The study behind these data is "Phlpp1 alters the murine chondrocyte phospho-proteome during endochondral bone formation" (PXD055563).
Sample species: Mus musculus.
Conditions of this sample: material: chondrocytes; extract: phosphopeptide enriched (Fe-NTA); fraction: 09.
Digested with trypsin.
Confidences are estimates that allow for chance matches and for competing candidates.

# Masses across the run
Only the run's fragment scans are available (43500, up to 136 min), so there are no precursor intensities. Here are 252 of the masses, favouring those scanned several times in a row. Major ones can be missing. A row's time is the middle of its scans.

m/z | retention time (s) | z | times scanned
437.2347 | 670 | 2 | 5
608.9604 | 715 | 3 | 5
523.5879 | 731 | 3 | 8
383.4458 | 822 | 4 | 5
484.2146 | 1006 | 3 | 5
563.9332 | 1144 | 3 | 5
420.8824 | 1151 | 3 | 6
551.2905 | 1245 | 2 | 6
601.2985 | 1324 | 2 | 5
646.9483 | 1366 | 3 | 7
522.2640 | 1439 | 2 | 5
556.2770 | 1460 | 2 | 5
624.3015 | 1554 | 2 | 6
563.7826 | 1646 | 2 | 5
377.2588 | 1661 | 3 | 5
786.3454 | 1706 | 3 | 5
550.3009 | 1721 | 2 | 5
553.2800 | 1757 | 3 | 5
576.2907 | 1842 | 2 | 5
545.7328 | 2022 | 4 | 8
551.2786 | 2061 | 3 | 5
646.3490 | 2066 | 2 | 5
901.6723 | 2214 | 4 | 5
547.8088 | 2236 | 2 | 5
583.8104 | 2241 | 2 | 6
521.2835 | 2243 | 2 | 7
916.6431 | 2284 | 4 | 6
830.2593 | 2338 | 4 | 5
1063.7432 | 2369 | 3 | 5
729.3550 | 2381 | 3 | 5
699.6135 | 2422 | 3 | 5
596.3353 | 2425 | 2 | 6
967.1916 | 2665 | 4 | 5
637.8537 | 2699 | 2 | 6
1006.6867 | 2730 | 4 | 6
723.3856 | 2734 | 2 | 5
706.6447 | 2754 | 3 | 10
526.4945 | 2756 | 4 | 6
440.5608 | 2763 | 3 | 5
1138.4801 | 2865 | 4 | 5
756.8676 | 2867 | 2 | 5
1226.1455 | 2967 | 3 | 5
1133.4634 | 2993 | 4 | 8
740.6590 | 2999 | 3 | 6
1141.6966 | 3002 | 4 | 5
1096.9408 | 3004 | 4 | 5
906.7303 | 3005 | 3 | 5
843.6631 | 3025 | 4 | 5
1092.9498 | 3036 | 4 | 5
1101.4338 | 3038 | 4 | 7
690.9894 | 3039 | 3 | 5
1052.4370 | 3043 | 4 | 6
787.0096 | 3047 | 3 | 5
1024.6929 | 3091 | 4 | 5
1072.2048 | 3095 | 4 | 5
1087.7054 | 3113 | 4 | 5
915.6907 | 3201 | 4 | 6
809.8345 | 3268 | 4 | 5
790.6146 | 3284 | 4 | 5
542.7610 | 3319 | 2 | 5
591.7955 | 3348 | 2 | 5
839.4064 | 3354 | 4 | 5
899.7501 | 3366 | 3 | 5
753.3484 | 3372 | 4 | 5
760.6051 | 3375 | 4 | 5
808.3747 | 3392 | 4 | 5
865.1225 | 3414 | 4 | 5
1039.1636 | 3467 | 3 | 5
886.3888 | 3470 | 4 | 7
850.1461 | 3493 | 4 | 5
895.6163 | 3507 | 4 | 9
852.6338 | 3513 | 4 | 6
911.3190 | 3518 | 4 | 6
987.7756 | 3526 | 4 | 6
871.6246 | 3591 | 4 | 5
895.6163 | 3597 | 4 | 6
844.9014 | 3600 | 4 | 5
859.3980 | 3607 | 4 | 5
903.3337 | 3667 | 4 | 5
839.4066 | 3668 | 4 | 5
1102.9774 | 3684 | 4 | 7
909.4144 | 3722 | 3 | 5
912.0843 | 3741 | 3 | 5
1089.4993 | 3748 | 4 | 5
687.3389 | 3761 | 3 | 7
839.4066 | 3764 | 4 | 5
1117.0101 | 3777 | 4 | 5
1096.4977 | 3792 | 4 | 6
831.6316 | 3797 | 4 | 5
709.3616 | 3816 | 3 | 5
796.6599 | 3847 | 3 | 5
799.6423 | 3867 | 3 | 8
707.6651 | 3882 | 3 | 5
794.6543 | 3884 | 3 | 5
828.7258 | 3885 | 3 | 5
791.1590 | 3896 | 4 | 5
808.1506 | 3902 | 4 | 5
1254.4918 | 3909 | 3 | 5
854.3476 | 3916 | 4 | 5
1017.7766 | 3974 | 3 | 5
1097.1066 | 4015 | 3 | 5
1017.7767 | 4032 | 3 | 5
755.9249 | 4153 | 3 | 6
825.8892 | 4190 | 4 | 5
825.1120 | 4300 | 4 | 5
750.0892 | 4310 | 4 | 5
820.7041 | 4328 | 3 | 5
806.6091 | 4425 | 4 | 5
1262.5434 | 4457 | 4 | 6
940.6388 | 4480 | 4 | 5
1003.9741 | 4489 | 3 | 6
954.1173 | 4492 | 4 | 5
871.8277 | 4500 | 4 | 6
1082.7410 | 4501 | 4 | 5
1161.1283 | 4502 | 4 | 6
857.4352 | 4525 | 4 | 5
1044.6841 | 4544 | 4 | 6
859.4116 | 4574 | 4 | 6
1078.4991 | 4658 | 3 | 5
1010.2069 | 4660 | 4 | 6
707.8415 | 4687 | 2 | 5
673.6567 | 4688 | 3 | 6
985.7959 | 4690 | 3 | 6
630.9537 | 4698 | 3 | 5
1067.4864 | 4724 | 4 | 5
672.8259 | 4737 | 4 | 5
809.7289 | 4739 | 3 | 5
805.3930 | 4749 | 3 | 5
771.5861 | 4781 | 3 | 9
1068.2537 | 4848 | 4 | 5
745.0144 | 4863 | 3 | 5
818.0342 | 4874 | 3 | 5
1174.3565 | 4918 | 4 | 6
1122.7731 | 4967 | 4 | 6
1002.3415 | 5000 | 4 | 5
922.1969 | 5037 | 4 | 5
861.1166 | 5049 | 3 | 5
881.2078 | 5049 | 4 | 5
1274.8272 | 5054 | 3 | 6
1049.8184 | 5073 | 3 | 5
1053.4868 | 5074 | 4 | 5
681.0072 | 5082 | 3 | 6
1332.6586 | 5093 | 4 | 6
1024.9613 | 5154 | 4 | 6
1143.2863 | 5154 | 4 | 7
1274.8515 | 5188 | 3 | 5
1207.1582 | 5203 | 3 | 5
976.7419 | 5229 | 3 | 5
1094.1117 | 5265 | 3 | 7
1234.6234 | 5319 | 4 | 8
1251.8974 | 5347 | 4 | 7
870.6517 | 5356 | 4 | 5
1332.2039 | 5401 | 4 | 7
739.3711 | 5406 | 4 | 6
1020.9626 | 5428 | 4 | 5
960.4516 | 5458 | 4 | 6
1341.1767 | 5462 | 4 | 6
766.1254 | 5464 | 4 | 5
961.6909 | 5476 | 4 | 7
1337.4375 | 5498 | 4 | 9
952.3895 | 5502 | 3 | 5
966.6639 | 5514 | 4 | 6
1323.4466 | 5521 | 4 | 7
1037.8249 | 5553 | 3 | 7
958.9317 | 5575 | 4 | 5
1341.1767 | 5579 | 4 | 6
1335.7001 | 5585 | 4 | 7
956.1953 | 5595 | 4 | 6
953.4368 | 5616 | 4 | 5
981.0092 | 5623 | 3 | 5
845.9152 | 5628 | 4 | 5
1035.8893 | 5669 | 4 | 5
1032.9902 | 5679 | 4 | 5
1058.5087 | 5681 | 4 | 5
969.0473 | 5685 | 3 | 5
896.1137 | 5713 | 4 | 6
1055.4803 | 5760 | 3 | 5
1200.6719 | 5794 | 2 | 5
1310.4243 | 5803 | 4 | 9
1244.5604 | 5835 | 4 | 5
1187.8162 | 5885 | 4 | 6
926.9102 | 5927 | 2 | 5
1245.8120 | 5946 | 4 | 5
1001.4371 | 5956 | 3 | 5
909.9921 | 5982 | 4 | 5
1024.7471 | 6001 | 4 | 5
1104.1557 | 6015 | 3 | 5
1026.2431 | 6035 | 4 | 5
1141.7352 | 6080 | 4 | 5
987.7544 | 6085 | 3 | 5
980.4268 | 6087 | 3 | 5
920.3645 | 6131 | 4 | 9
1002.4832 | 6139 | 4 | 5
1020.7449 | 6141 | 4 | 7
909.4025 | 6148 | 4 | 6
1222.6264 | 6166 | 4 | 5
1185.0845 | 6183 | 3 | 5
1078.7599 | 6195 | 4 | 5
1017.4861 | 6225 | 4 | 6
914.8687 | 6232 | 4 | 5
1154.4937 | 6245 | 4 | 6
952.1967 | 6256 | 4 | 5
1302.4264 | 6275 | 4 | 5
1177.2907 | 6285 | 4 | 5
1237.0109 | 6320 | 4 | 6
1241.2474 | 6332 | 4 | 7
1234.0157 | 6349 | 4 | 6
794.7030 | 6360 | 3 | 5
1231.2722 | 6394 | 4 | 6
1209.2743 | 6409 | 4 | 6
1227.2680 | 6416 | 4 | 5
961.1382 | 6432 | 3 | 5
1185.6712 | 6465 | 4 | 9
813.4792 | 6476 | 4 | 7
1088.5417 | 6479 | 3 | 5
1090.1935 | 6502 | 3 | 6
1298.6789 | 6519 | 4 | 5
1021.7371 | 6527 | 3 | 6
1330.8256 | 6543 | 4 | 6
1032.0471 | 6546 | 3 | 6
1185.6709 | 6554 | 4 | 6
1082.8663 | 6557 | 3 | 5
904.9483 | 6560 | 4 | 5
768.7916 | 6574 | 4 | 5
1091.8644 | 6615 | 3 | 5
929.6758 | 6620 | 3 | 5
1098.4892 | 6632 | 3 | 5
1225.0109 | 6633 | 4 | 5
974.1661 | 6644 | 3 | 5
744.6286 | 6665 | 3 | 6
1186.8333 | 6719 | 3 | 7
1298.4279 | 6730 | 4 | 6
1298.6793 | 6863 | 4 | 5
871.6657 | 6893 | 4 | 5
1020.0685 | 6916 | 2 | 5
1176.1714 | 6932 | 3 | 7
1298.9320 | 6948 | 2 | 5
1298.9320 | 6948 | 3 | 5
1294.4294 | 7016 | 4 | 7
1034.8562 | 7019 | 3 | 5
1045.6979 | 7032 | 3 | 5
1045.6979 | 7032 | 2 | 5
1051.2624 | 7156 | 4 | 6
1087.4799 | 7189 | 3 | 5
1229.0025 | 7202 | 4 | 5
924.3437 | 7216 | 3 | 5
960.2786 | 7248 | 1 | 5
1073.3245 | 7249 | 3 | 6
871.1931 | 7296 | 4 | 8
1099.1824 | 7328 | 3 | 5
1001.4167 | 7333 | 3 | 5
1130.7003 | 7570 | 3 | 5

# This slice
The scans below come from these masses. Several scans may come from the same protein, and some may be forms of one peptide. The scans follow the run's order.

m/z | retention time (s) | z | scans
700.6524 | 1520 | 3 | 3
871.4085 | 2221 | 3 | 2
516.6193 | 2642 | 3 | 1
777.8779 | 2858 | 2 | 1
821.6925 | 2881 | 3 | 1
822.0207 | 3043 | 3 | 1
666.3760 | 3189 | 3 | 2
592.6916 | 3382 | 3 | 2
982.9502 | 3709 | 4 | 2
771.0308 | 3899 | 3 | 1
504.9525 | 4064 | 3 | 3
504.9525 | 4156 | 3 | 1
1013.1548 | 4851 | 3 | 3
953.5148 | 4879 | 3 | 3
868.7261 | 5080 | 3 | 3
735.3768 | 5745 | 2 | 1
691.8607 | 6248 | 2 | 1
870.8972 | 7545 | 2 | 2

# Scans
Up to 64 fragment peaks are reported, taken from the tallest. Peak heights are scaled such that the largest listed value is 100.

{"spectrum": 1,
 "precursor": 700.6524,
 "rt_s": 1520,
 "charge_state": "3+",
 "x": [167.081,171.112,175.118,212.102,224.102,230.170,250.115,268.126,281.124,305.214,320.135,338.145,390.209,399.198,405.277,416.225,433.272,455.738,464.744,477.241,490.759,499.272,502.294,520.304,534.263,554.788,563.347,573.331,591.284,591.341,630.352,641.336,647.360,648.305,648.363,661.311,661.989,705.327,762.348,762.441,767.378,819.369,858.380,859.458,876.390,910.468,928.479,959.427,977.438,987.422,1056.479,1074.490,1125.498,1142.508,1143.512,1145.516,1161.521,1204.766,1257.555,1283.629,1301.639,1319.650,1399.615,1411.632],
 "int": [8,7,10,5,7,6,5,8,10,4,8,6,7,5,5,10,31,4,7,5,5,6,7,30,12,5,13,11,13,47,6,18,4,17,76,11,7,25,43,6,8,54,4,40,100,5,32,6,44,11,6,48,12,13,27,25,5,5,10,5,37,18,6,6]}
Potential peptides:
1) (tmtpro)-QSAGPNS(ph)PTGGGGGGGSGGTR - 99%
From: Zinc finger SWIM domain-containing protein 8 (Zswim8, Q3UHH1)
Fragment matches: 175.118 = y1+, 390.209 = y4+, 477.241 = y5+, 534.263 = y6+, 591.284 = y7+, 648.305 = y8+, 705.327 = y9+, 762.348 = y10+, 819.369 = y11+, 876.390 = y12+, 977.438 = y13+, 1074.490 = y14+, 433.272 = b1+, 520.304 = b2+, 591.341 = b3+, 648.363 = b4+, 859.458 = b6+, 858.380 = y12-H2O+, 959.427 = y13-H2O+, 1056.479 = y14-H2O+, 1143.512 = y15-H3PO4+, 1257.555 = y16-H3PO4+, 1411.632 = y18-H3PO4+, 502.294 = b2-H2O+, 573.331 = b3-H2O+, 630.352 = b4-H2O+, 928.479 = b7-H3PO4+, 405.277 = a1+, 563.347 = a3+, 212.102 = int PN, 305.214 = intact tag

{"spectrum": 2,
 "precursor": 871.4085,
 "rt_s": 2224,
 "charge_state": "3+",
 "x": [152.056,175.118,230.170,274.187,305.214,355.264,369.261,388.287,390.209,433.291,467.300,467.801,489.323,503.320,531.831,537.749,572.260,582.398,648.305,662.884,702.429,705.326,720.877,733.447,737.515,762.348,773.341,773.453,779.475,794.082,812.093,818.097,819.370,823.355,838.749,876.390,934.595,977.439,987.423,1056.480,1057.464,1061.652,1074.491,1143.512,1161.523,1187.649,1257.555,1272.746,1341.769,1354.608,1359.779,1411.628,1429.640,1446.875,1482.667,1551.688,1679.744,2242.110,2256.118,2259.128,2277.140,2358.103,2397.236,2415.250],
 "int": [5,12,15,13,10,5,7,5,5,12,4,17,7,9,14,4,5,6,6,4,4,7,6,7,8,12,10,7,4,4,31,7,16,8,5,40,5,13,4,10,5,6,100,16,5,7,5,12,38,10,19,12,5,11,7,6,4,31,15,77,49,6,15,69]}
Against scan 1, this peptide measures about 512.27 Da heavier. Recurring here: scan 1's y4+, y8+, y9+, y10+, y11+, y12+, y13+ and y14+.
Potential peptides:
1) (tmtpro)-K(tmtpro)QS(ph)AGPNS(ph)PTGGGGGGGSGGTR - 99%
From: Zinc finger SWIM domain-containing protein 8 (Zswim8, Q3UHH1)
Fragment matches: 175.118 = y1+, 390.209 = y4+, 648.305 = y8+, 705.326 = y9+, 762.348 = y10+, 819.370 = y11+, 876.390 = y12+, 977.439 = y13+, 1074.491 = y14+, 537.749 = y14++, 737.515 = b1+, 369.261 = b1++, 433.291 = b2++, 1056.480 = y14-H2O+, 1057.464 = y14-NH3+, 1143.512 = y15-H3PO4+, 572.260 = y15-H3PO4++, 1257.555 = y16-H3PO4+, 1354.608 = y17-H3PO4+, 1411.628 = y18-H3PO4+, 1482.667 = y19-H3PO4+, 934.595 = b3-H3PO4+, 467.801 = b3-H3PO4++, 503.320 = b4-H3PO4++, 531.831 = b5-H3PO4++, 720.877 = b8-H3PO4++, 838.749 = prec-H3PO4+++, 305.214 = intact tag

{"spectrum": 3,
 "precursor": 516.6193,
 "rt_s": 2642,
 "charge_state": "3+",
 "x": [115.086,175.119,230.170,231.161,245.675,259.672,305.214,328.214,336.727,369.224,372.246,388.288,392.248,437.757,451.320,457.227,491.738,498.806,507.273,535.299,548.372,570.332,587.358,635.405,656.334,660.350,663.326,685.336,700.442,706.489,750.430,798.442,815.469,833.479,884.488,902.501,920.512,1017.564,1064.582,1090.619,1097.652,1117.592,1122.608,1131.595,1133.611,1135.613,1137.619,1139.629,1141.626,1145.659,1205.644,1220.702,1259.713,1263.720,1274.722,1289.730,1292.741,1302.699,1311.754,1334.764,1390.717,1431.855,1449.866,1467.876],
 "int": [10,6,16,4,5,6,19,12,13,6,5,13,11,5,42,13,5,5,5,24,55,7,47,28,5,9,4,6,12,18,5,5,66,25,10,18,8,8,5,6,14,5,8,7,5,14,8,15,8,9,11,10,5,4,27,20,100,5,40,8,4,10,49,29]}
Potential peptides:
1) (tmtpro)-RGS(ph)IDSPK(tmtpro) - 99%
From: Zinc finger protein 40 (Hivep1, Q03172)
Fragment matches: 451.320 = y1+, 548.372 = y2+, 635.405 = y3+, 750.430 = y4+, 231.161 = b1++, 259.672 = b2++, 685.336 = b3+, 457.227 = b5++, 587.358 = b3-H3PO4+, 700.442 = b4-H3PO4+, 815.469 = b5-H3PO4+, 902.501 = b6-H3PO4+, 491.738 = b6-H2O++, 305.214 = intact tag

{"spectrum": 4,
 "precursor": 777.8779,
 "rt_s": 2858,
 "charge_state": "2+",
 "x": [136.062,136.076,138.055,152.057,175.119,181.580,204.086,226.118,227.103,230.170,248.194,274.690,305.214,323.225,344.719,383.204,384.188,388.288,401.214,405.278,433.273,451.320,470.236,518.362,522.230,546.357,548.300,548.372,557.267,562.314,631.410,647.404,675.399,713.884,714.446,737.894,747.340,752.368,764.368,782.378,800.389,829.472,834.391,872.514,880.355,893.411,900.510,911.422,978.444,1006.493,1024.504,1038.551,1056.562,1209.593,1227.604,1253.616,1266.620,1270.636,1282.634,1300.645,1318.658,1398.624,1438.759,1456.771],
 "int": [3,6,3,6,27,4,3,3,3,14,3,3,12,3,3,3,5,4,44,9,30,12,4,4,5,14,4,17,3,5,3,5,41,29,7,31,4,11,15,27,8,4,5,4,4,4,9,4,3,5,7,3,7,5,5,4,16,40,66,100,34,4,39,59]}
Potential peptides:
1) (tmtpro)-QLEPGASS(ph)PER - 98%
From: Zinc finger and BTB domain-containing protein 20 (Zbtb20, Q8K0L9)
Fragment matches: 175.119 = y1+, 401.214 = y3+, 880.355 = y8+, 433.273 = b1+, 546.357 = b2+, 675.399 = b3+, 829.472 = b5+, 900.510 = b6+, 383.204 = y3-H2O+, 384.188 = y3-NH3+, 470.236 = y4-H3PO4+, 557.267 = y5-H3PO4+, 782.378 = y8-H3PO4+, 911.422 = y9-H3PO4+, 1024.504 = y10-H3PO4+, 1056.562 = b8-H3PO4+, 405.278 = a1+, 518.362 = a2+, 647.404 = a3+, 872.514 = a6+, 226.118 = int PGA, 305.214 = intact tag

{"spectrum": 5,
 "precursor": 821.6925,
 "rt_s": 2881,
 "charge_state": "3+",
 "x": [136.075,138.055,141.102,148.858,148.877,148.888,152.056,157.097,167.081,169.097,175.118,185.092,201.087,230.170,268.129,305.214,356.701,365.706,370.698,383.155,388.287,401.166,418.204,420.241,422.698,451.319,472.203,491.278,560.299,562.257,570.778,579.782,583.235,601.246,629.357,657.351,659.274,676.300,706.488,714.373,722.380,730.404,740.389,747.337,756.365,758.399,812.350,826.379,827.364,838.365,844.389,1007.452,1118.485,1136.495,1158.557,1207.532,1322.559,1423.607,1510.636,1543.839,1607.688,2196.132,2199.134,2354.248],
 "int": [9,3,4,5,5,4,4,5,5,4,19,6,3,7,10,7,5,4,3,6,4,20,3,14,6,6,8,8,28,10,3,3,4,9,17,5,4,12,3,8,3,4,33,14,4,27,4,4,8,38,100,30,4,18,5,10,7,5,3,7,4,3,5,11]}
Potential peptides:
1) (tmtpro)-DAS(ph)PTPSTDAEYPANGSGADR - 99%
From: Cytoplasmic protein NCK2 (Nck2, O55033)
Fragment matches: 175.118 = y1+, 418.204 = y4+, 562.257 = y6+, 676.300 = y7+, 747.337 = y8+, 844.389 = y9+, 422.698 = y9++, 1007.452 = y10+, 1136.495 = y11+, 1207.532 = y12+, 1322.559 = y13+, 1423.607 = y14+, 1510.636 = y15+, 1607.688 = y16+, 420.241 = b1+, 491.278 = b2+, 659.274 = y7-NH3+, 826.379 = y9-H2O+, 827.364 = y9-NH3+, 1118.485 = y11-H2O+, 560.299 = b3-H3PO4+, 657.351 = b4-H3PO4+, 758.399 = b5-H3PO4+, 838.365 = b5-H2O+, 1158.557 = b9-H3PO4+, 141.102 = int PA-CO, 157.097 = int PS-CO, 167.081 = int PS-H2O, 169.097 = int PA, 185.092 = int PS, 201.087 = int AE, 401.166 = int PSTD, 472.203 = int PSTDA, 601.246 = int PSTDAE, 136.075 = Y immonium, 305.214 = intact tag

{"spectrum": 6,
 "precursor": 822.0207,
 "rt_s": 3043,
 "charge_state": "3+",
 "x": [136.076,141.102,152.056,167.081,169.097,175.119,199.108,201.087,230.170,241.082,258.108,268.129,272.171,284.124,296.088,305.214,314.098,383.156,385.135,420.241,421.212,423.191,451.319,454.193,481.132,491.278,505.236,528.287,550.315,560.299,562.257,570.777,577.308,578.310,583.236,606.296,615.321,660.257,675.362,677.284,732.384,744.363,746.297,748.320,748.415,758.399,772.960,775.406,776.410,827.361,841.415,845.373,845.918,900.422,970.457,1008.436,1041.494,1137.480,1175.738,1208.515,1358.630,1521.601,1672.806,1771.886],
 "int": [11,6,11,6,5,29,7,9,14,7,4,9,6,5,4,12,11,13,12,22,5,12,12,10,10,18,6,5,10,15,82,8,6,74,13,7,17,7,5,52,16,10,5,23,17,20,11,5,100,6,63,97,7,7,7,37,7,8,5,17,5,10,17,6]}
Relative to scan 5, the neutral mass is about 0.98 Da heavier. The peaks in common include that scan's b1+, b2+, y1+ and y6+. Shifted by that mass, divided by the ion's charge: that scan's y7+ to 677.284, y8+ to 748.320, y9+ to 845.373, y9++ to 423.191, y10+ to 1008.436.
Potential peptides:
1) (tmtpro)-DASPTPS(ph)TDAEYPAN(deam)GSGADR - 90%
From: Cytoplasmic protein NCK2 (Nck2, O55033)
Fragment matches: 175.119 = y1+, 505.236 = y5+, 562.257 = y6+, 677.284 = y7+, 748.320 = y8+, 845.373 = y9+, 423.191 = y9++, 1008.436 = y10+, 1137.480 = y11+, 1208.515 = y12+, 420.241 = b1+, 491.278 = b2+, 578.310 = b3+, 675.362 = b4+, 776.410 = b5+, 660.257 = y7-NH3+, 827.361 = y9-H2O+, 560.299 = b3-H2O+, 758.399 = b5-H2O+, 1358.630 = b11-H3PO4+, 550.315 = a3+, 748.415 = a5+, 141.102 = int PA-CO, 169.097 = int PA, 199.108 = int PT, 201.087 = int AE, 284.124 = int PAN(deam), 481.132 = int PS(ph)TD, 136.076 = Y immonium, 305.214 = intact tag

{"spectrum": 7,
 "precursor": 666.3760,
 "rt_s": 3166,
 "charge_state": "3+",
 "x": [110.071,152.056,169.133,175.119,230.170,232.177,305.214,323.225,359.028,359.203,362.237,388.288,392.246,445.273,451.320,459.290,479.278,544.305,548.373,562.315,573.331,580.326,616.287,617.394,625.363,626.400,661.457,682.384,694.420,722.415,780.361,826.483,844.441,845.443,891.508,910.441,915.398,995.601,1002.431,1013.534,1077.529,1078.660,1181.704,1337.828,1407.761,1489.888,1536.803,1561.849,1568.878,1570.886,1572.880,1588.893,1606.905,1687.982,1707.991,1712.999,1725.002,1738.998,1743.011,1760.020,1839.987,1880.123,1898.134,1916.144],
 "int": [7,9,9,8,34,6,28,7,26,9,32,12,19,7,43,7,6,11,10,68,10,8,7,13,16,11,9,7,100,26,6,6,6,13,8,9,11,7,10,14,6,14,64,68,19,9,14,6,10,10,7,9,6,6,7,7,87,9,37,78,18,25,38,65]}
Potential peptides:
1) (tmtpro)-SST(ph)PEEVK(tmtpro)K(tmtpro) - 98%
From: Cofilin-1 (Cfl1, P18760)
Fragment matches: 451.320 = y1+, 1337.828 = y6+, 392.246 = b1+, 479.278 = b2+, 562.315 = b3-H3PO4+, 305.214 = intact tag

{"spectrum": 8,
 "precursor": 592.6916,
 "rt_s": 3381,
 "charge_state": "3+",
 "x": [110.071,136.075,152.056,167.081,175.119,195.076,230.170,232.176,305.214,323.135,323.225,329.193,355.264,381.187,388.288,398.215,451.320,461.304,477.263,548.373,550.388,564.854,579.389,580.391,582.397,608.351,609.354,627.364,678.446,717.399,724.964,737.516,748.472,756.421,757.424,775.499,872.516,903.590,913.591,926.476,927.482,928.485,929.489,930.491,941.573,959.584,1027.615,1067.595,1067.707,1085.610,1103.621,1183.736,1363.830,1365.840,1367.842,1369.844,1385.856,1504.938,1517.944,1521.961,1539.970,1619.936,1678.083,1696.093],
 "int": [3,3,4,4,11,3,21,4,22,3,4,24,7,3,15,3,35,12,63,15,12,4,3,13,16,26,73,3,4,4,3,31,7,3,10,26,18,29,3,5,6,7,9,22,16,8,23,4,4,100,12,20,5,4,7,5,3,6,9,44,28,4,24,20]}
Potential peptides:
1) (tmtpro)-K(tmtpro)PS(ph)PQVK(tmtpro) - 99%
From: NKAP domain containing 1 (Nkapd1, E9PUQ3)
Fragment matches: 451.320 = y1+, 550.388 = y2+, 678.446 = y3+, 775.499 = y4+, 737.516 = b1+, 941.573 = y6-H3PO4+, 903.590 = b3-H3PO4+, 564.854 = b5-H3PO4++, 305.214 = intact tag

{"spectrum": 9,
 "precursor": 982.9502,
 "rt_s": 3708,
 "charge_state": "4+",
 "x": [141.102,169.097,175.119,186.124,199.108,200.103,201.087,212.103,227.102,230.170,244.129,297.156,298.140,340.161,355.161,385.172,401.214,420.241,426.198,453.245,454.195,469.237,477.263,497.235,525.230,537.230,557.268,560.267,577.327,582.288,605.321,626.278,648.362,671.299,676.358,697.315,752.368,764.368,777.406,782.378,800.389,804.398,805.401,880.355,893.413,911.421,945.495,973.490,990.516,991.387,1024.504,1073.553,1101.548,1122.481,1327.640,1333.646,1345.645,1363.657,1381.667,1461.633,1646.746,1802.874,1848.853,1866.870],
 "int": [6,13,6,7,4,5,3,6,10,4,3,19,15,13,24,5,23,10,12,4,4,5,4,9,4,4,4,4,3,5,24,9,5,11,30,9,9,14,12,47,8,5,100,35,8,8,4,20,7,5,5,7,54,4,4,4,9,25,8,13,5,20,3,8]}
Compared with scan 4, the neutral mass is about 2374.03 Da heavier. Shared peaks include that scan's y1+, y3+ and y8+.
Potential peptides:
1) (tmtpro)-DGQAEPAQPEQAAEAPAESSAQPNQLEPGASS(ph)PER - 70%
2) (tmtpro)-DGQAEPAQPEQAAEAPAESSAQPNQLEPGAS(ph)SPER - 15%
From: Zinc finger and BTB domain-containing protein 20 (Zbtb20, Q8K0L9)
Fragment matches (top candidate): 175.119 = y1+, 401.214 = y3+, 880.355 = y8+, 1122.481 = y10+, 1461.633 = y13+, 420.241 = b1+, 477.263 = b2+, 605.321 = b3+, 676.358 = b4+, 805.401 = b5+, 973.490 = b7+, 1101.548 = b8+, 1327.640 = b10+, 557.268 = y5-H3PO4+, 782.378 = y8-H3PO4+, 911.421 = y9-H3PO4+, 991.387 = y9-H2O+, 1024.504 = y10-H3PO4+, 1363.657 = y13-H3PO4+, 577.327 = a3+, 648.362 = a4+, 777.406 = a5+, 945.495 = a7+, 1073.553 = a8+, 141.102 = int PA-CO, 169.097 = int PA, 199.108 = int EP-CO, 200.103 = int QA, 201.087 = int AE, 212.103 = int PN, 227.102 = int EP, 297.156 = int PAQ, 298.140 = int AEP, 340.161 = int QPN, 355.161 = int QPE, 385.172 = int PAES, 426.198 = int QAEP, 453.245 = int PNQL, 497.235 = int PEQAA, 582.288 = int PNQLE, 626.278 = int PEQAAE

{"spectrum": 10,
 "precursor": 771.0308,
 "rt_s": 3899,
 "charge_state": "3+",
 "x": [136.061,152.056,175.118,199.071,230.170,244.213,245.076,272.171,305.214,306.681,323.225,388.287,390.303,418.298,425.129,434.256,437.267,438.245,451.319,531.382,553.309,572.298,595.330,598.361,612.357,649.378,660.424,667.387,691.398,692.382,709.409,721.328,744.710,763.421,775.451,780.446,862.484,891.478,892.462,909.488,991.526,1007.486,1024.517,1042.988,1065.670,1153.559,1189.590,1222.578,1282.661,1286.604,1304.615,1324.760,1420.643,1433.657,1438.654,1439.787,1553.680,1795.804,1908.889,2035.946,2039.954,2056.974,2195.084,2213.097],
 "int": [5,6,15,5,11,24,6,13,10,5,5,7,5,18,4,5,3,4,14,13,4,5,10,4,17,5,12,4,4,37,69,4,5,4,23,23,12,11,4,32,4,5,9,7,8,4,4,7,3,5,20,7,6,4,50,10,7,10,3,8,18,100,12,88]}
Potential peptides:
1) (tmtpro)-LLEDSES(ph)EDEAPPSRPR - 99%
From: Splicing factor YJU2 (Yju2, Q9D6J3)
Fragment matches: 175.118 = y1+, 272.171 = y2+, 612.357 = y5+, 306.681 = y5++, 709.409 = y6+, 780.446 = y7+, 909.488 = y8+, 1024.517 = y9+, 1153.559 = y10+, 418.298 = b1+, 531.382 = b2+, 660.424 = b3+, 775.451 = b4+, 862.484 = b5+, 991.526 = b6+, 595.330 = y5-NH3+, 691.398 = y6-H2O+, 692.382 = y6-NH3+, 763.421 = y7-NH3+, 891.478 = y8-H2O+, 892.462 = y8-NH3+, 1007.486 = y9-NH3+, 1222.578 = y11-H3PO4+, 1438.654 = y13-H3PO4+, 1553.680 = y14-H3PO4+, 1795.804 = y16-H3PO4+, 1189.590 = b8-H3PO4+, 1304.615 = b9-H3PO4+, 1433.657 = b10-H3PO4+, 390.303 = a1+, 245.076 = int ED, 438.245 = int PPSR, 305.214 = intact tag

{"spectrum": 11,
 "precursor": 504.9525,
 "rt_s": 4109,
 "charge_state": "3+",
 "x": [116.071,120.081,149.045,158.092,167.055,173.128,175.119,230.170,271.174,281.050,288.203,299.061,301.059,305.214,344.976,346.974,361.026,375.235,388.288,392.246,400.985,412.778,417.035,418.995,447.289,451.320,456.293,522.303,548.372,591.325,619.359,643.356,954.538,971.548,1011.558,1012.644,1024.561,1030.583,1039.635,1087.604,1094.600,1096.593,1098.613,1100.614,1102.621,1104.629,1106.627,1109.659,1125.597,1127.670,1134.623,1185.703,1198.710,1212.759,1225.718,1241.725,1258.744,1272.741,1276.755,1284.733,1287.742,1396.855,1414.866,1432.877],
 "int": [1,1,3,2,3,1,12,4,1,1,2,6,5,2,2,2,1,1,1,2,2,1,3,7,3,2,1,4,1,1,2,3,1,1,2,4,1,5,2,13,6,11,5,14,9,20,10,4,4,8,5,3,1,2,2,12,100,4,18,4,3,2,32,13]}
Potential peptides:
1) (tmtpro)-SK(tmtpro)S(ph)FSLR - 90%
From: LIM domain-containing protein 2 (Limd2, Q8BGB5) (or a close relative)
Fragment matches: 175.119 = y1+, 288.203 = y2+, 375.235 = y3+, 522.303 = y4+, 392.246 = b1+, 412.778 = b2++, 158.092 = y1-NH3+, 271.174 = y2-NH3+, 591.325 = y5-H3PO4+, 447.289 = b3-H3PO4++, 1127.670 = b5-H3PO4+, 120.081 = F immonium, 305.214 = intact tag

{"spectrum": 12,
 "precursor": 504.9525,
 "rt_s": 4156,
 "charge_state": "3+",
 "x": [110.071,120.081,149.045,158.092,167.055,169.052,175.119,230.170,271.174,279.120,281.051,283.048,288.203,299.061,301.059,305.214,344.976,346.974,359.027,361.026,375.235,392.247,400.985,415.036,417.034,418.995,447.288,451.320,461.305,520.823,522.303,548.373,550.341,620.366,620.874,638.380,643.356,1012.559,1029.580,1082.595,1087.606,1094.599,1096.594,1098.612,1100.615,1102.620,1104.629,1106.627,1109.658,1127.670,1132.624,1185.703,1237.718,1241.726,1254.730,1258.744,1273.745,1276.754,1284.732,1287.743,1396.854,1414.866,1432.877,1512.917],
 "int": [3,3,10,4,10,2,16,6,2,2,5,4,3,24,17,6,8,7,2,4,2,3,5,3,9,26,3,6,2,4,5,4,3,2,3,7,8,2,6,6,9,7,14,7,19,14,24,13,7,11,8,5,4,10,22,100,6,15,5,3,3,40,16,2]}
The same precursor as scan 11. Shared peaks include scan 11's b1+, y1+, y2+, y3+ and y4+.
Potential peptides:
1) (tmtpro)-SK(tmtpro)S(ph)FSLR - 85%
2) (tmtpro)-S(ph)K(tmtpro)SFSLR - 5%
From: LIM domain-containing protein 2 (Limd2, Q8BGB5) (or a close relative)
Fragment matches (top candidate): 175.119 = y1+, 288.203 = y2+, 375.235 = y3+, 522.303 = y4+, 392.247 = b1+, 158.092 = y1-NH3+, 271.174 = y2-NH3+, 447.288 = b3-H3PO4++, 520.823 = b4-H3PO4++, 1127.670 = b5-H3PO4+, 120.081 = F immonium, 305.214 = intact tag

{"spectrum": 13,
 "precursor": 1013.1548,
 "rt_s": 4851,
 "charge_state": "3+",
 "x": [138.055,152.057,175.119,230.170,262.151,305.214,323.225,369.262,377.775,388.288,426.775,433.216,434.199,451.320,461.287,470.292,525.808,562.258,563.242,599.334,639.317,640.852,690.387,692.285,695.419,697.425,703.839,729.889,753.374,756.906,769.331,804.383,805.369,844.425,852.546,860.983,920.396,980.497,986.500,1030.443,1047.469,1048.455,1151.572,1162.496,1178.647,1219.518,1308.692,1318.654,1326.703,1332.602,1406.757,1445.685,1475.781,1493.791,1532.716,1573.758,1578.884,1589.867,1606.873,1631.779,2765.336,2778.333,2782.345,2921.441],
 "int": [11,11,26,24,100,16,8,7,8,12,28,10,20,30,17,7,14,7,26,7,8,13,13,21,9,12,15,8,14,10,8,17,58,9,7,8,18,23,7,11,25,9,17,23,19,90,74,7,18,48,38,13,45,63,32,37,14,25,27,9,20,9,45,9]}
Potential peptides:
1) (tmtpro)-K(tmtpro)DSEEEVS(ph)LLGNQDIEEGN(deam)SR - 90%
From: V-type proton ATPase 116 kDa subunit a 2 (Atp6v0a2, P15920)
Fragment matches: 175.119 = y1+, 262.151 = y2+, 434.199 = y4+, 563.242 = y5+, 692.285 = y6+, 805.369 = y7+, 920.396 = y8+, 1048.455 = y9+, 1162.496 = y10+, 1219.518 = y11+, 1332.602 = y12+, 1445.685 = y13+, 369.262 = b1++, 852.546 = b2+, 426.775 = b2++, 470.292 = b3++, 599.334 = b5++, 1326.703 = b6+, 1030.443 = y9-H2O+, 461.287 = b3-H2O++, 525.808 = b4-H2O++, 1308.692 = b6-H2O+, 844.425 = b9-H2O++, 860.983 = b10-H3PO4++, 986.500 = b12-H2O++, 980.497 = prec-H3PO4+++, 305.214 = intact tag

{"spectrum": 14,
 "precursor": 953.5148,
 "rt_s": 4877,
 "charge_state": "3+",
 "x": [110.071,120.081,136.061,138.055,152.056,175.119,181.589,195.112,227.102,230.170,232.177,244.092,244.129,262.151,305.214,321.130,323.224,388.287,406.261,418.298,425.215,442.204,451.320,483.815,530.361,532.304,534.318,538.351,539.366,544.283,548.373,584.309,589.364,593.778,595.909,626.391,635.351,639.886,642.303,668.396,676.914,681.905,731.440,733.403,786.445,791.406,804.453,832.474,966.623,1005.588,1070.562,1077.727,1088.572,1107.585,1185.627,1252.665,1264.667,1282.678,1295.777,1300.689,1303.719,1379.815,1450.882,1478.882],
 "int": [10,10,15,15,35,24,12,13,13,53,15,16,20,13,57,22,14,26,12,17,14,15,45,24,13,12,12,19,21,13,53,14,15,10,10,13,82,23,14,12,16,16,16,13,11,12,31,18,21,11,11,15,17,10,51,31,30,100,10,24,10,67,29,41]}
Potential peptides:
1) (tmtpro)-TQK(tmtpro)PNTTVPPPLSSS(ph)PLYSR - 75%
2) (tmtpro)-TQK(tmtpro)PNTTVPPPLSS(ph)SPLYSR - 20%
From: GATOR1 complex protein DEPDC5 (Depdc5, P61460)
Fragment matches (top candidate): 175.119 = y1+, 262.151 = y2+, 425.215 = y3+, 635.351 = y5+, 593.778 = y10++, 642.303 = y11++, 406.261 = b1+, 534.318 = b2+, 966.623 = b3+, 483.815 = b3++, 589.364 = b5++, 639.886 = b6++, 1379.815 = b7+, 1478.882 = b8+, 791.406 = y7-H3PO4+, 1088.572 = y10-H3PO4+, 1185.627 = y11-H3PO4+, 1282.678 = y12-H3PO4+, 1450.882 = a8+, 195.112 = int PP, 530.361 = int K(tmtpro)P, 305.214 = intact tag

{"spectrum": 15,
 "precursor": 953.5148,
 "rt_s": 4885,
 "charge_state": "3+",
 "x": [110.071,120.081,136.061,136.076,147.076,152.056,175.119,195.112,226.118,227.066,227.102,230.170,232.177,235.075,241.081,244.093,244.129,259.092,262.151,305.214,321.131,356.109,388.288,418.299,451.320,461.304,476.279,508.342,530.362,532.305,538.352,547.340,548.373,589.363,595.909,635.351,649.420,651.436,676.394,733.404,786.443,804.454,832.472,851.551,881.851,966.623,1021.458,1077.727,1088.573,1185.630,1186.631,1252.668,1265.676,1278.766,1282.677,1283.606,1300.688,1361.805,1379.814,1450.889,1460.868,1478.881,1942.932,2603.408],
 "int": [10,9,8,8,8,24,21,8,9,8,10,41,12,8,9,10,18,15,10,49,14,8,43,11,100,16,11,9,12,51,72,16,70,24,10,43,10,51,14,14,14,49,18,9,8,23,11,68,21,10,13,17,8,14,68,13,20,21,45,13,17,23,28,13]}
Potential peptides:
1) (tmtpro)-TQK(tmtpro)PNTTVPPPLSSS(ph)PLYSR - 65%
2) (tmtpro)-TQK(tmtpro)PNTTVPPPLS(ph)SSPLYSR - 20%
3) (tmtpro)-TQK(tmtpro)PNTTVPPPLSS(ph)SPLYSR - 15%
From: GATOR1 complex protein DEPDC5 (Depdc5, P61460)
Fragment matches (top candidate): 175.119 = y1+, 262.151 = y2+, 635.351 = y5+, 1283.606 = y11+, 966.623 = b3+, 589.363 = b5++, 1278.766 = b6+, 1379.814 = b7+, 1478.881 = b8+, 1088.573 = y10-H3PO4+, 1185.630 = y11-H3PO4+, 1282.677 = y12-H3PO4+, 1361.805 = b7-H2O+, 1460.868 = b8-H2O+, 1450.889 = a8+, 136.076 = Y immonium, 305.214 = intact tag, 1186.631 = y11-H3PO4+ isotope

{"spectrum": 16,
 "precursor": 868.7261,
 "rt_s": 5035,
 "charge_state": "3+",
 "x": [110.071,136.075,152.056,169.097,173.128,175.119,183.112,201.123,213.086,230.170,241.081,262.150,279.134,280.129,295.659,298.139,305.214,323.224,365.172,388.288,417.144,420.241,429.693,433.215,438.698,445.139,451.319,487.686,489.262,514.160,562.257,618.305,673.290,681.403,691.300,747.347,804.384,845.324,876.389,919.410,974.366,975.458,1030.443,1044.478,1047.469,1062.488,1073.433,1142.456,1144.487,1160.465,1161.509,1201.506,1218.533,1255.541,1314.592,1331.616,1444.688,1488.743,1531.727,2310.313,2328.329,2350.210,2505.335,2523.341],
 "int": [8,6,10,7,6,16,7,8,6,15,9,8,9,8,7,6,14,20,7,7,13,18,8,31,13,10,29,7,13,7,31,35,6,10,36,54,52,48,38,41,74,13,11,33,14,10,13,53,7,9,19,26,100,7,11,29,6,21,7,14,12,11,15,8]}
Potential peptides:
1) (tmtpro)-DS(ph)EEEVSLLGNQDIEEGNSR - 99%
From: V-type proton ATPase 116 kDa subunit a 2 (Atp6v0a2, P15920)
Fragment matches: 175.119 = y1+, 262.150 = y2+, 433.215 = y4+, 562.257 = y5+, 691.300 = y6+, 804.384 = y7+, 919.410 = y8+, 1047.469 = y9+, 1161.509 = y10+, 1218.533 = y11+, 1331.616 = y12+, 1444.688 = y13+, 1531.727 = y14+, 420.241 = b1+, 845.324 = b4+, 974.366 = b5+, 1073.433 = b6+, 1160.465 = b7+, 673.290 = y6-H2O+, 1030.443 = y9-NH3+, 1144.487 = y10-NH3+, 1201.506 = y11-NH3+, 1314.592 = y12-NH3+, 489.262 = b2-H3PO4+, 618.305 = b3-H3PO4+, 747.347 = b4-H3PO4+, 876.389 = b5-H3PO4+, 975.458 = b6-H3PO4+, 1062.488 = b7-H3PO4+, 1142.456 = b7-H2O+, 1255.541 = b8-H2O+, 173.128 = int SL-CO, 183.112 = int SL-H2O, 201.123 = int SL, 305.214 = intact tag

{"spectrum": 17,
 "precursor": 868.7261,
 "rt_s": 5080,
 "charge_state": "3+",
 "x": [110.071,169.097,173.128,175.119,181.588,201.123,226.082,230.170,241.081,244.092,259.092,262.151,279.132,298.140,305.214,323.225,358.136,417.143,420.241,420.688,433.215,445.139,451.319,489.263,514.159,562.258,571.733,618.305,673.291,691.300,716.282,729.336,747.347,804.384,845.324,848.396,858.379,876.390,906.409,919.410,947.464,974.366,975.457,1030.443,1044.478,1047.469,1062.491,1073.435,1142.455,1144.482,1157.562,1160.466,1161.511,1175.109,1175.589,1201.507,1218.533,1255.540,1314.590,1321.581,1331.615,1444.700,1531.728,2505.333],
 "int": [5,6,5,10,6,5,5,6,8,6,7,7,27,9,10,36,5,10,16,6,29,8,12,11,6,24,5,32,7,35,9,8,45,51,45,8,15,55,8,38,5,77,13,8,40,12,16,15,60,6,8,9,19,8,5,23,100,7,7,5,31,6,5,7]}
The same precursor as scan 16. Recurring here: scan 16's y7+, y8+, y9+, y10+, y11+, y12+, y13+ and y14+.
Potential peptides:
1) (tmtpro)-DS(ph)EEEVSLLGNQDIEEGNSR - 99%
From: V-type proton ATPase 116 kDa subunit a 2 (Atp6v0a2, P15920)
Fragment matches: 175.119 = y1+, 262.151 = y2+, 433.215 = y4+, 562.258 = y5+, 691.300 = y6+, 804.384 = y7+, 919.410 = y8+, 1047.469 = y9+, 1161.511 = y10+, 1218.533 = y11+, 1331.615 = y12+, 1444.700 = y13+, 1531.728 = y14+, 420.241 = b1+, 716.282 = b3+, 845.324 = b4+, 974.366 = b5+, 1073.435 = b6+, 1160.466 = b7+, 673.291 = y6-H2O+, 1030.443 = y9-NH3+, 1144.482 = y10-NH3+, 1201.507 = y11-NH3+, 1314.590 = y12-NH3+, 489.263 = b2-H3PO4+, 618.305 = b3-H3PO4+, 747.347 = b4-H3PO4+, 876.390 = b5-H3PO4+, 975.457 = b6-H3PO4+, 1062.491 = b7-H3PO4+, 1142.455 = b7-H2O+, 1255.540 = b8-H2O+, 173.128 = int SL-CO, 201.123 = int SL, 241.081 = int EE-H2O, 244.092 = int QD, 259.092 = int EE, 358.136 = int NQD, 305.214 = intact tag

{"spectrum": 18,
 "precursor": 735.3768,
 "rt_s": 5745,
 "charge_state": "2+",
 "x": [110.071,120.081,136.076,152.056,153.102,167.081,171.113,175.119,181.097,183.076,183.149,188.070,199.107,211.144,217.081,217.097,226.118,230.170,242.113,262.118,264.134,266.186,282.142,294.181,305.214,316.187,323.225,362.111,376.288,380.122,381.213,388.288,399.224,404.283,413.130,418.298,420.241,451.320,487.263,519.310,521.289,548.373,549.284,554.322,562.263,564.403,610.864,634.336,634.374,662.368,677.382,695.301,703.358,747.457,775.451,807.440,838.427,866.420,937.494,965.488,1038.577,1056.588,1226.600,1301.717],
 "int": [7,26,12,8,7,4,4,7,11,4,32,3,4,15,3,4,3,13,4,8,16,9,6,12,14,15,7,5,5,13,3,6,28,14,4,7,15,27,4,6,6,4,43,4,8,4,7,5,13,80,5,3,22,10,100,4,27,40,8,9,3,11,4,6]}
Potential peptides:
1) (tmtpro)-DEILPTT(ph)PIS - 95%
From: Small ribosomal subunit protein uS3 (Rps3, P62908)
Fragment matches: 316.187 = y3+, 695.301 = y6+, 420.241 = b1+, 549.284 = b2+, 662.368 = b3+, 775.451 = b4+, 399.224 = y4-H3PO4+, 1056.588 = b7-H3PO4+, 521.289 = a2+, 634.374 = a3+, 747.457 = a4+, 362.111 = int PTT(ph)-H2O, 380.122 = int PTT(ph), 305.214 = intact tag

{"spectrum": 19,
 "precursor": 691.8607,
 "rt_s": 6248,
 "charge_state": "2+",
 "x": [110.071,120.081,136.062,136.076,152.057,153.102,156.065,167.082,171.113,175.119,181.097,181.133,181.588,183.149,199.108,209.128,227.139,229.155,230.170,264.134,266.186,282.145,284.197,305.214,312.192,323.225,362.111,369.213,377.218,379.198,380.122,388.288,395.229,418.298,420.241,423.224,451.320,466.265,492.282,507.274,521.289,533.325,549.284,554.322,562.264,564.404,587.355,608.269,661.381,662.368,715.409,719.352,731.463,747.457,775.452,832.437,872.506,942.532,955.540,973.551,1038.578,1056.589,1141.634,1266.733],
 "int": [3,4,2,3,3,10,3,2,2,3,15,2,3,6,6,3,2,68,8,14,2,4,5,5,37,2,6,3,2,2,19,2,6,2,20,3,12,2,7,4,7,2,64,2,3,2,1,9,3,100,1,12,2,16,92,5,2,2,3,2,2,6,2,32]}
Relative to scan 18, this peptide measures about 87.03 Da lighter. Recurring here: scan 18's b1+, b2+, b3+ and b4+. Moved by the same mass: scan 18's y3+ to 229.155 (y2+ here), y6+ to 608.269 (y5+ here).
Potential peptides:
1) (tmtpro)-DEILPTT(ph)PI - 99%
From: Small ribosomal subunit protein uS3 (Rps3, P62908)
Fragment matches: 229.155 = y2+, 608.269 = y5+, 420.241 = b1+, 549.284 = b2+, 662.368 = b3+, 775.452 = b4+, 872.506 = b5+, 973.551 = b6+, 312.192 = y3-H3PO4+, 955.540 = b6-H2O+, 1056.589 = b7-H3PO4+, 521.289 = a2+, 747.457 = a4+, 171.113 = int PT-CO, 181.097 = int PT-H2O, 199.108 = int PT, 362.111 = int PTT(ph)-H2O, 380.122 = int PTT(ph), 305.214 = intact tag

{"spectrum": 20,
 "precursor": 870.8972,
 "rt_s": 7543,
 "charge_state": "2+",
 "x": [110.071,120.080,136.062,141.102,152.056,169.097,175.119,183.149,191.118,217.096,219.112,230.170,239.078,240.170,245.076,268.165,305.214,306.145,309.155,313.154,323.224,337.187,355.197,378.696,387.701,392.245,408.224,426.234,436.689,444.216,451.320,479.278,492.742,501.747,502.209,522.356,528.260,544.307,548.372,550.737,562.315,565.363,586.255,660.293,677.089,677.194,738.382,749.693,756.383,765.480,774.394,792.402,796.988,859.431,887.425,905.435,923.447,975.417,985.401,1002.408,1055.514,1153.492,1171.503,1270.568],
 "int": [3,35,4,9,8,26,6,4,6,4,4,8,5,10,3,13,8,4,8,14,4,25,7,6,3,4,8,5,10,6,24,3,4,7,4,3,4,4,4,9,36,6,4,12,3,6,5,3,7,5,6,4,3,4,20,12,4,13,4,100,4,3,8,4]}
Potential peptides:
1) (tmtpro)-SST(ph)PDMPAVSAFF - 95%
From: HMG box transcription factor BBX (Bbx, Q8VBW5)
Fragment matches: 313.154 = y2+, 738.382 = y7+, 392.245 = b1+, 479.278 = b2+, 660.293 = b3+, 1171.503 = b8+, 1270.568 = b9+, 562.315 = b3-H3PO4+, 774.394 = b5-H3PO4+, 905.435 = b6-H3PO4+, 985.401 = b6-H2O+, 1153.492 = b8-H2O+, 268.165 = int PAV, 306.145 = int SAF, 355.197 = int PAVS, 426.234 = int PAVSA, 120.080 = F immonium, 305.214 = intact tag

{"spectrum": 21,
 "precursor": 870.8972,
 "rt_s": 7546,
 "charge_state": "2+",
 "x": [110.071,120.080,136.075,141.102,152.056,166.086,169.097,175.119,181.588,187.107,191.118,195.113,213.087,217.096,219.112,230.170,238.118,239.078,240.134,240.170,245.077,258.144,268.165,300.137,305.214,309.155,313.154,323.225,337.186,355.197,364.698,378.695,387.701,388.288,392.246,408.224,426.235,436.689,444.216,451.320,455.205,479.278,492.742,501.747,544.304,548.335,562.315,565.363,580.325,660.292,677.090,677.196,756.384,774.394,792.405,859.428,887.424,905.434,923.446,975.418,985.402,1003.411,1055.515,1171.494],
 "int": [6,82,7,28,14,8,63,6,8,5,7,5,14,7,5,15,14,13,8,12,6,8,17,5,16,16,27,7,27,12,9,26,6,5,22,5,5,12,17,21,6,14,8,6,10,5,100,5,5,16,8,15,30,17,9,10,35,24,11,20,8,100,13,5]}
Same precursor as scan 20 and at about the same time. Recurring here: that scan's b1+, b2+, b3+, b8+ and y2+.
Potential peptides:
1) (tmtpro)-SST(ph)PDMPAVSAFF - 98%
From: HMG box transcription factor BBX (Bbx, Q8VBW5)
Fragment matches: 166.086 = y1+, 313.154 = y2+, 392.246 = b1+, 479.278 = b2+, 660.292 = b3+, 1003.411 = b6+, 1171.494 = b8+, 562.315 = b3-H3PO4+, 774.394 = b5-H3PO4+, 905.434 = b6-H3PO4+, 985.402 = b6-H2O+, 975.418 = a6+, 240.134 = int AVS-H2O, 258.144 = int AVS, 268.165 = int PAV, 300.137 = int MPA, 355.197 = int PAVS, 426.235 = int PAVSA, 120.080 = F immonium, 305.214 = intact tag

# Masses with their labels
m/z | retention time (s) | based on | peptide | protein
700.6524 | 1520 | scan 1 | (tmtpro)-QSAGPNS(ph)PTGGGGGGGSGGTR | Zswim8
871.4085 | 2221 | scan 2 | (tmtpro)-K(tmtpro)QS(ph)AGPNS(ph)PTGGGGGGGSGGTR | Zswim8
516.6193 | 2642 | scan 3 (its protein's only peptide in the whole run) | (tmtpro)-RGS(ph)IDSPK(tmtpro) | Hivep1 (rests on one peptide)
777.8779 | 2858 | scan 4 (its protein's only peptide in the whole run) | (tmtpro)-QLEPGASS(ph)PER | Zbtb20 (rests on one peptide)
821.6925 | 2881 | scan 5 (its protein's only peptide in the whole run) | (tmtpro)-DAS(ph)PTPSTDAEYPANGSGADR | Nck2 (rests on one peptide)
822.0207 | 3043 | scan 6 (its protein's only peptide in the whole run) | (tmtpro)-DASPTPS(ph)TDAEYPAN(deam)GSGADR | Nck2 (rests on one peptide)
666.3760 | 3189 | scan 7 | (tmtpro)-SST(ph)PEEVK(tmtpro)K(tmtpro) | Cfl1
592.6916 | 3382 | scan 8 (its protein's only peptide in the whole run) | (tmtpro)-K(tmtpro)PS(ph)PQVK(tmtpro) | Nkapd1 (rests on one peptide)
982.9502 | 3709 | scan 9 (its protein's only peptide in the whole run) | (tmtpro)-DGQAEPAQPEQAAEAPAESSAQPNQLEPGASS(ph)PER (site uncertain) | Zbtb20 (rests on one peptide)
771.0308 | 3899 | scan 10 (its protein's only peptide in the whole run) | (tmtpro)-LLEDSES(ph)EDEAPPSRPR | Yju2 (rests on one peptide)
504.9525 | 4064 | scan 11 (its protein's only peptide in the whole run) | (tmtpro)-SK(tmtpro)S(ph)FSLR | Limd2 (or a close relative) (rests on one peptide)
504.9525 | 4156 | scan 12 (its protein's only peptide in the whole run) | (tmtpro)-SK(tmtpro)S(ph)FSLR (site uncertain) | Limd2 (or a close relative) (rests on one peptide)
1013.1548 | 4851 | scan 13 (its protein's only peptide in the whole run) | (tmtpro)-K(tmtpro)DSEEEVS(ph)LLGNQDIEEGN(deam)SR | Atp6v0a2 (rests on one peptide)
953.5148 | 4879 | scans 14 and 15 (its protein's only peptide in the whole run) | (tmtpro)-TQK(tmtpro)PNTTVPPPLSSS(ph)PLYSR (site uncertain) | Depdc5 (rests on one peptide)
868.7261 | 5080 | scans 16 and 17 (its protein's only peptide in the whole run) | (tmtpro)-DS(ph)EEEVSLLGNQDIEEGNSR | Atp6v0a2 (rests on one peptide)
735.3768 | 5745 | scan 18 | (tmtpro)-DEILPTT(ph)PIS | Rps3
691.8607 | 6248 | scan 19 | (tmtpro)-DEILPTT(ph)PI | Rps3
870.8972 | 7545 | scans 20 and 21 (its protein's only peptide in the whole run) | (tmtpro)-SST(ph)PDMPAVSAFF | Bbx (rests on one peptide)

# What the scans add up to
- Scans 1 and 2: 2 peptides of Zinc finger SWIM domain-containing protein 8 (Zswim8, Q3UHH1). These scans cover residues 46-67 of its 1832 residues.
- Scans 4 and 9: 2 peptides of Zinc finger and BTB domain-containing protein 20 (Zbtb20, Q8K0L9). These scans cover residues 401-435 of its 741 residues.
- Scans 13, 16 and 17: 2 peptides of V-type proton ATPase 116 kDa subunit a 2 (Atp6v0a2, P15920). These scans cover residues 693-713 of its 856 residues.
- Scans 18 and 19: 2 peptides of Small ribosomal subunit protein uS3 (Rps3, P62908). These scans cover residues 215-224 of its 243 residues.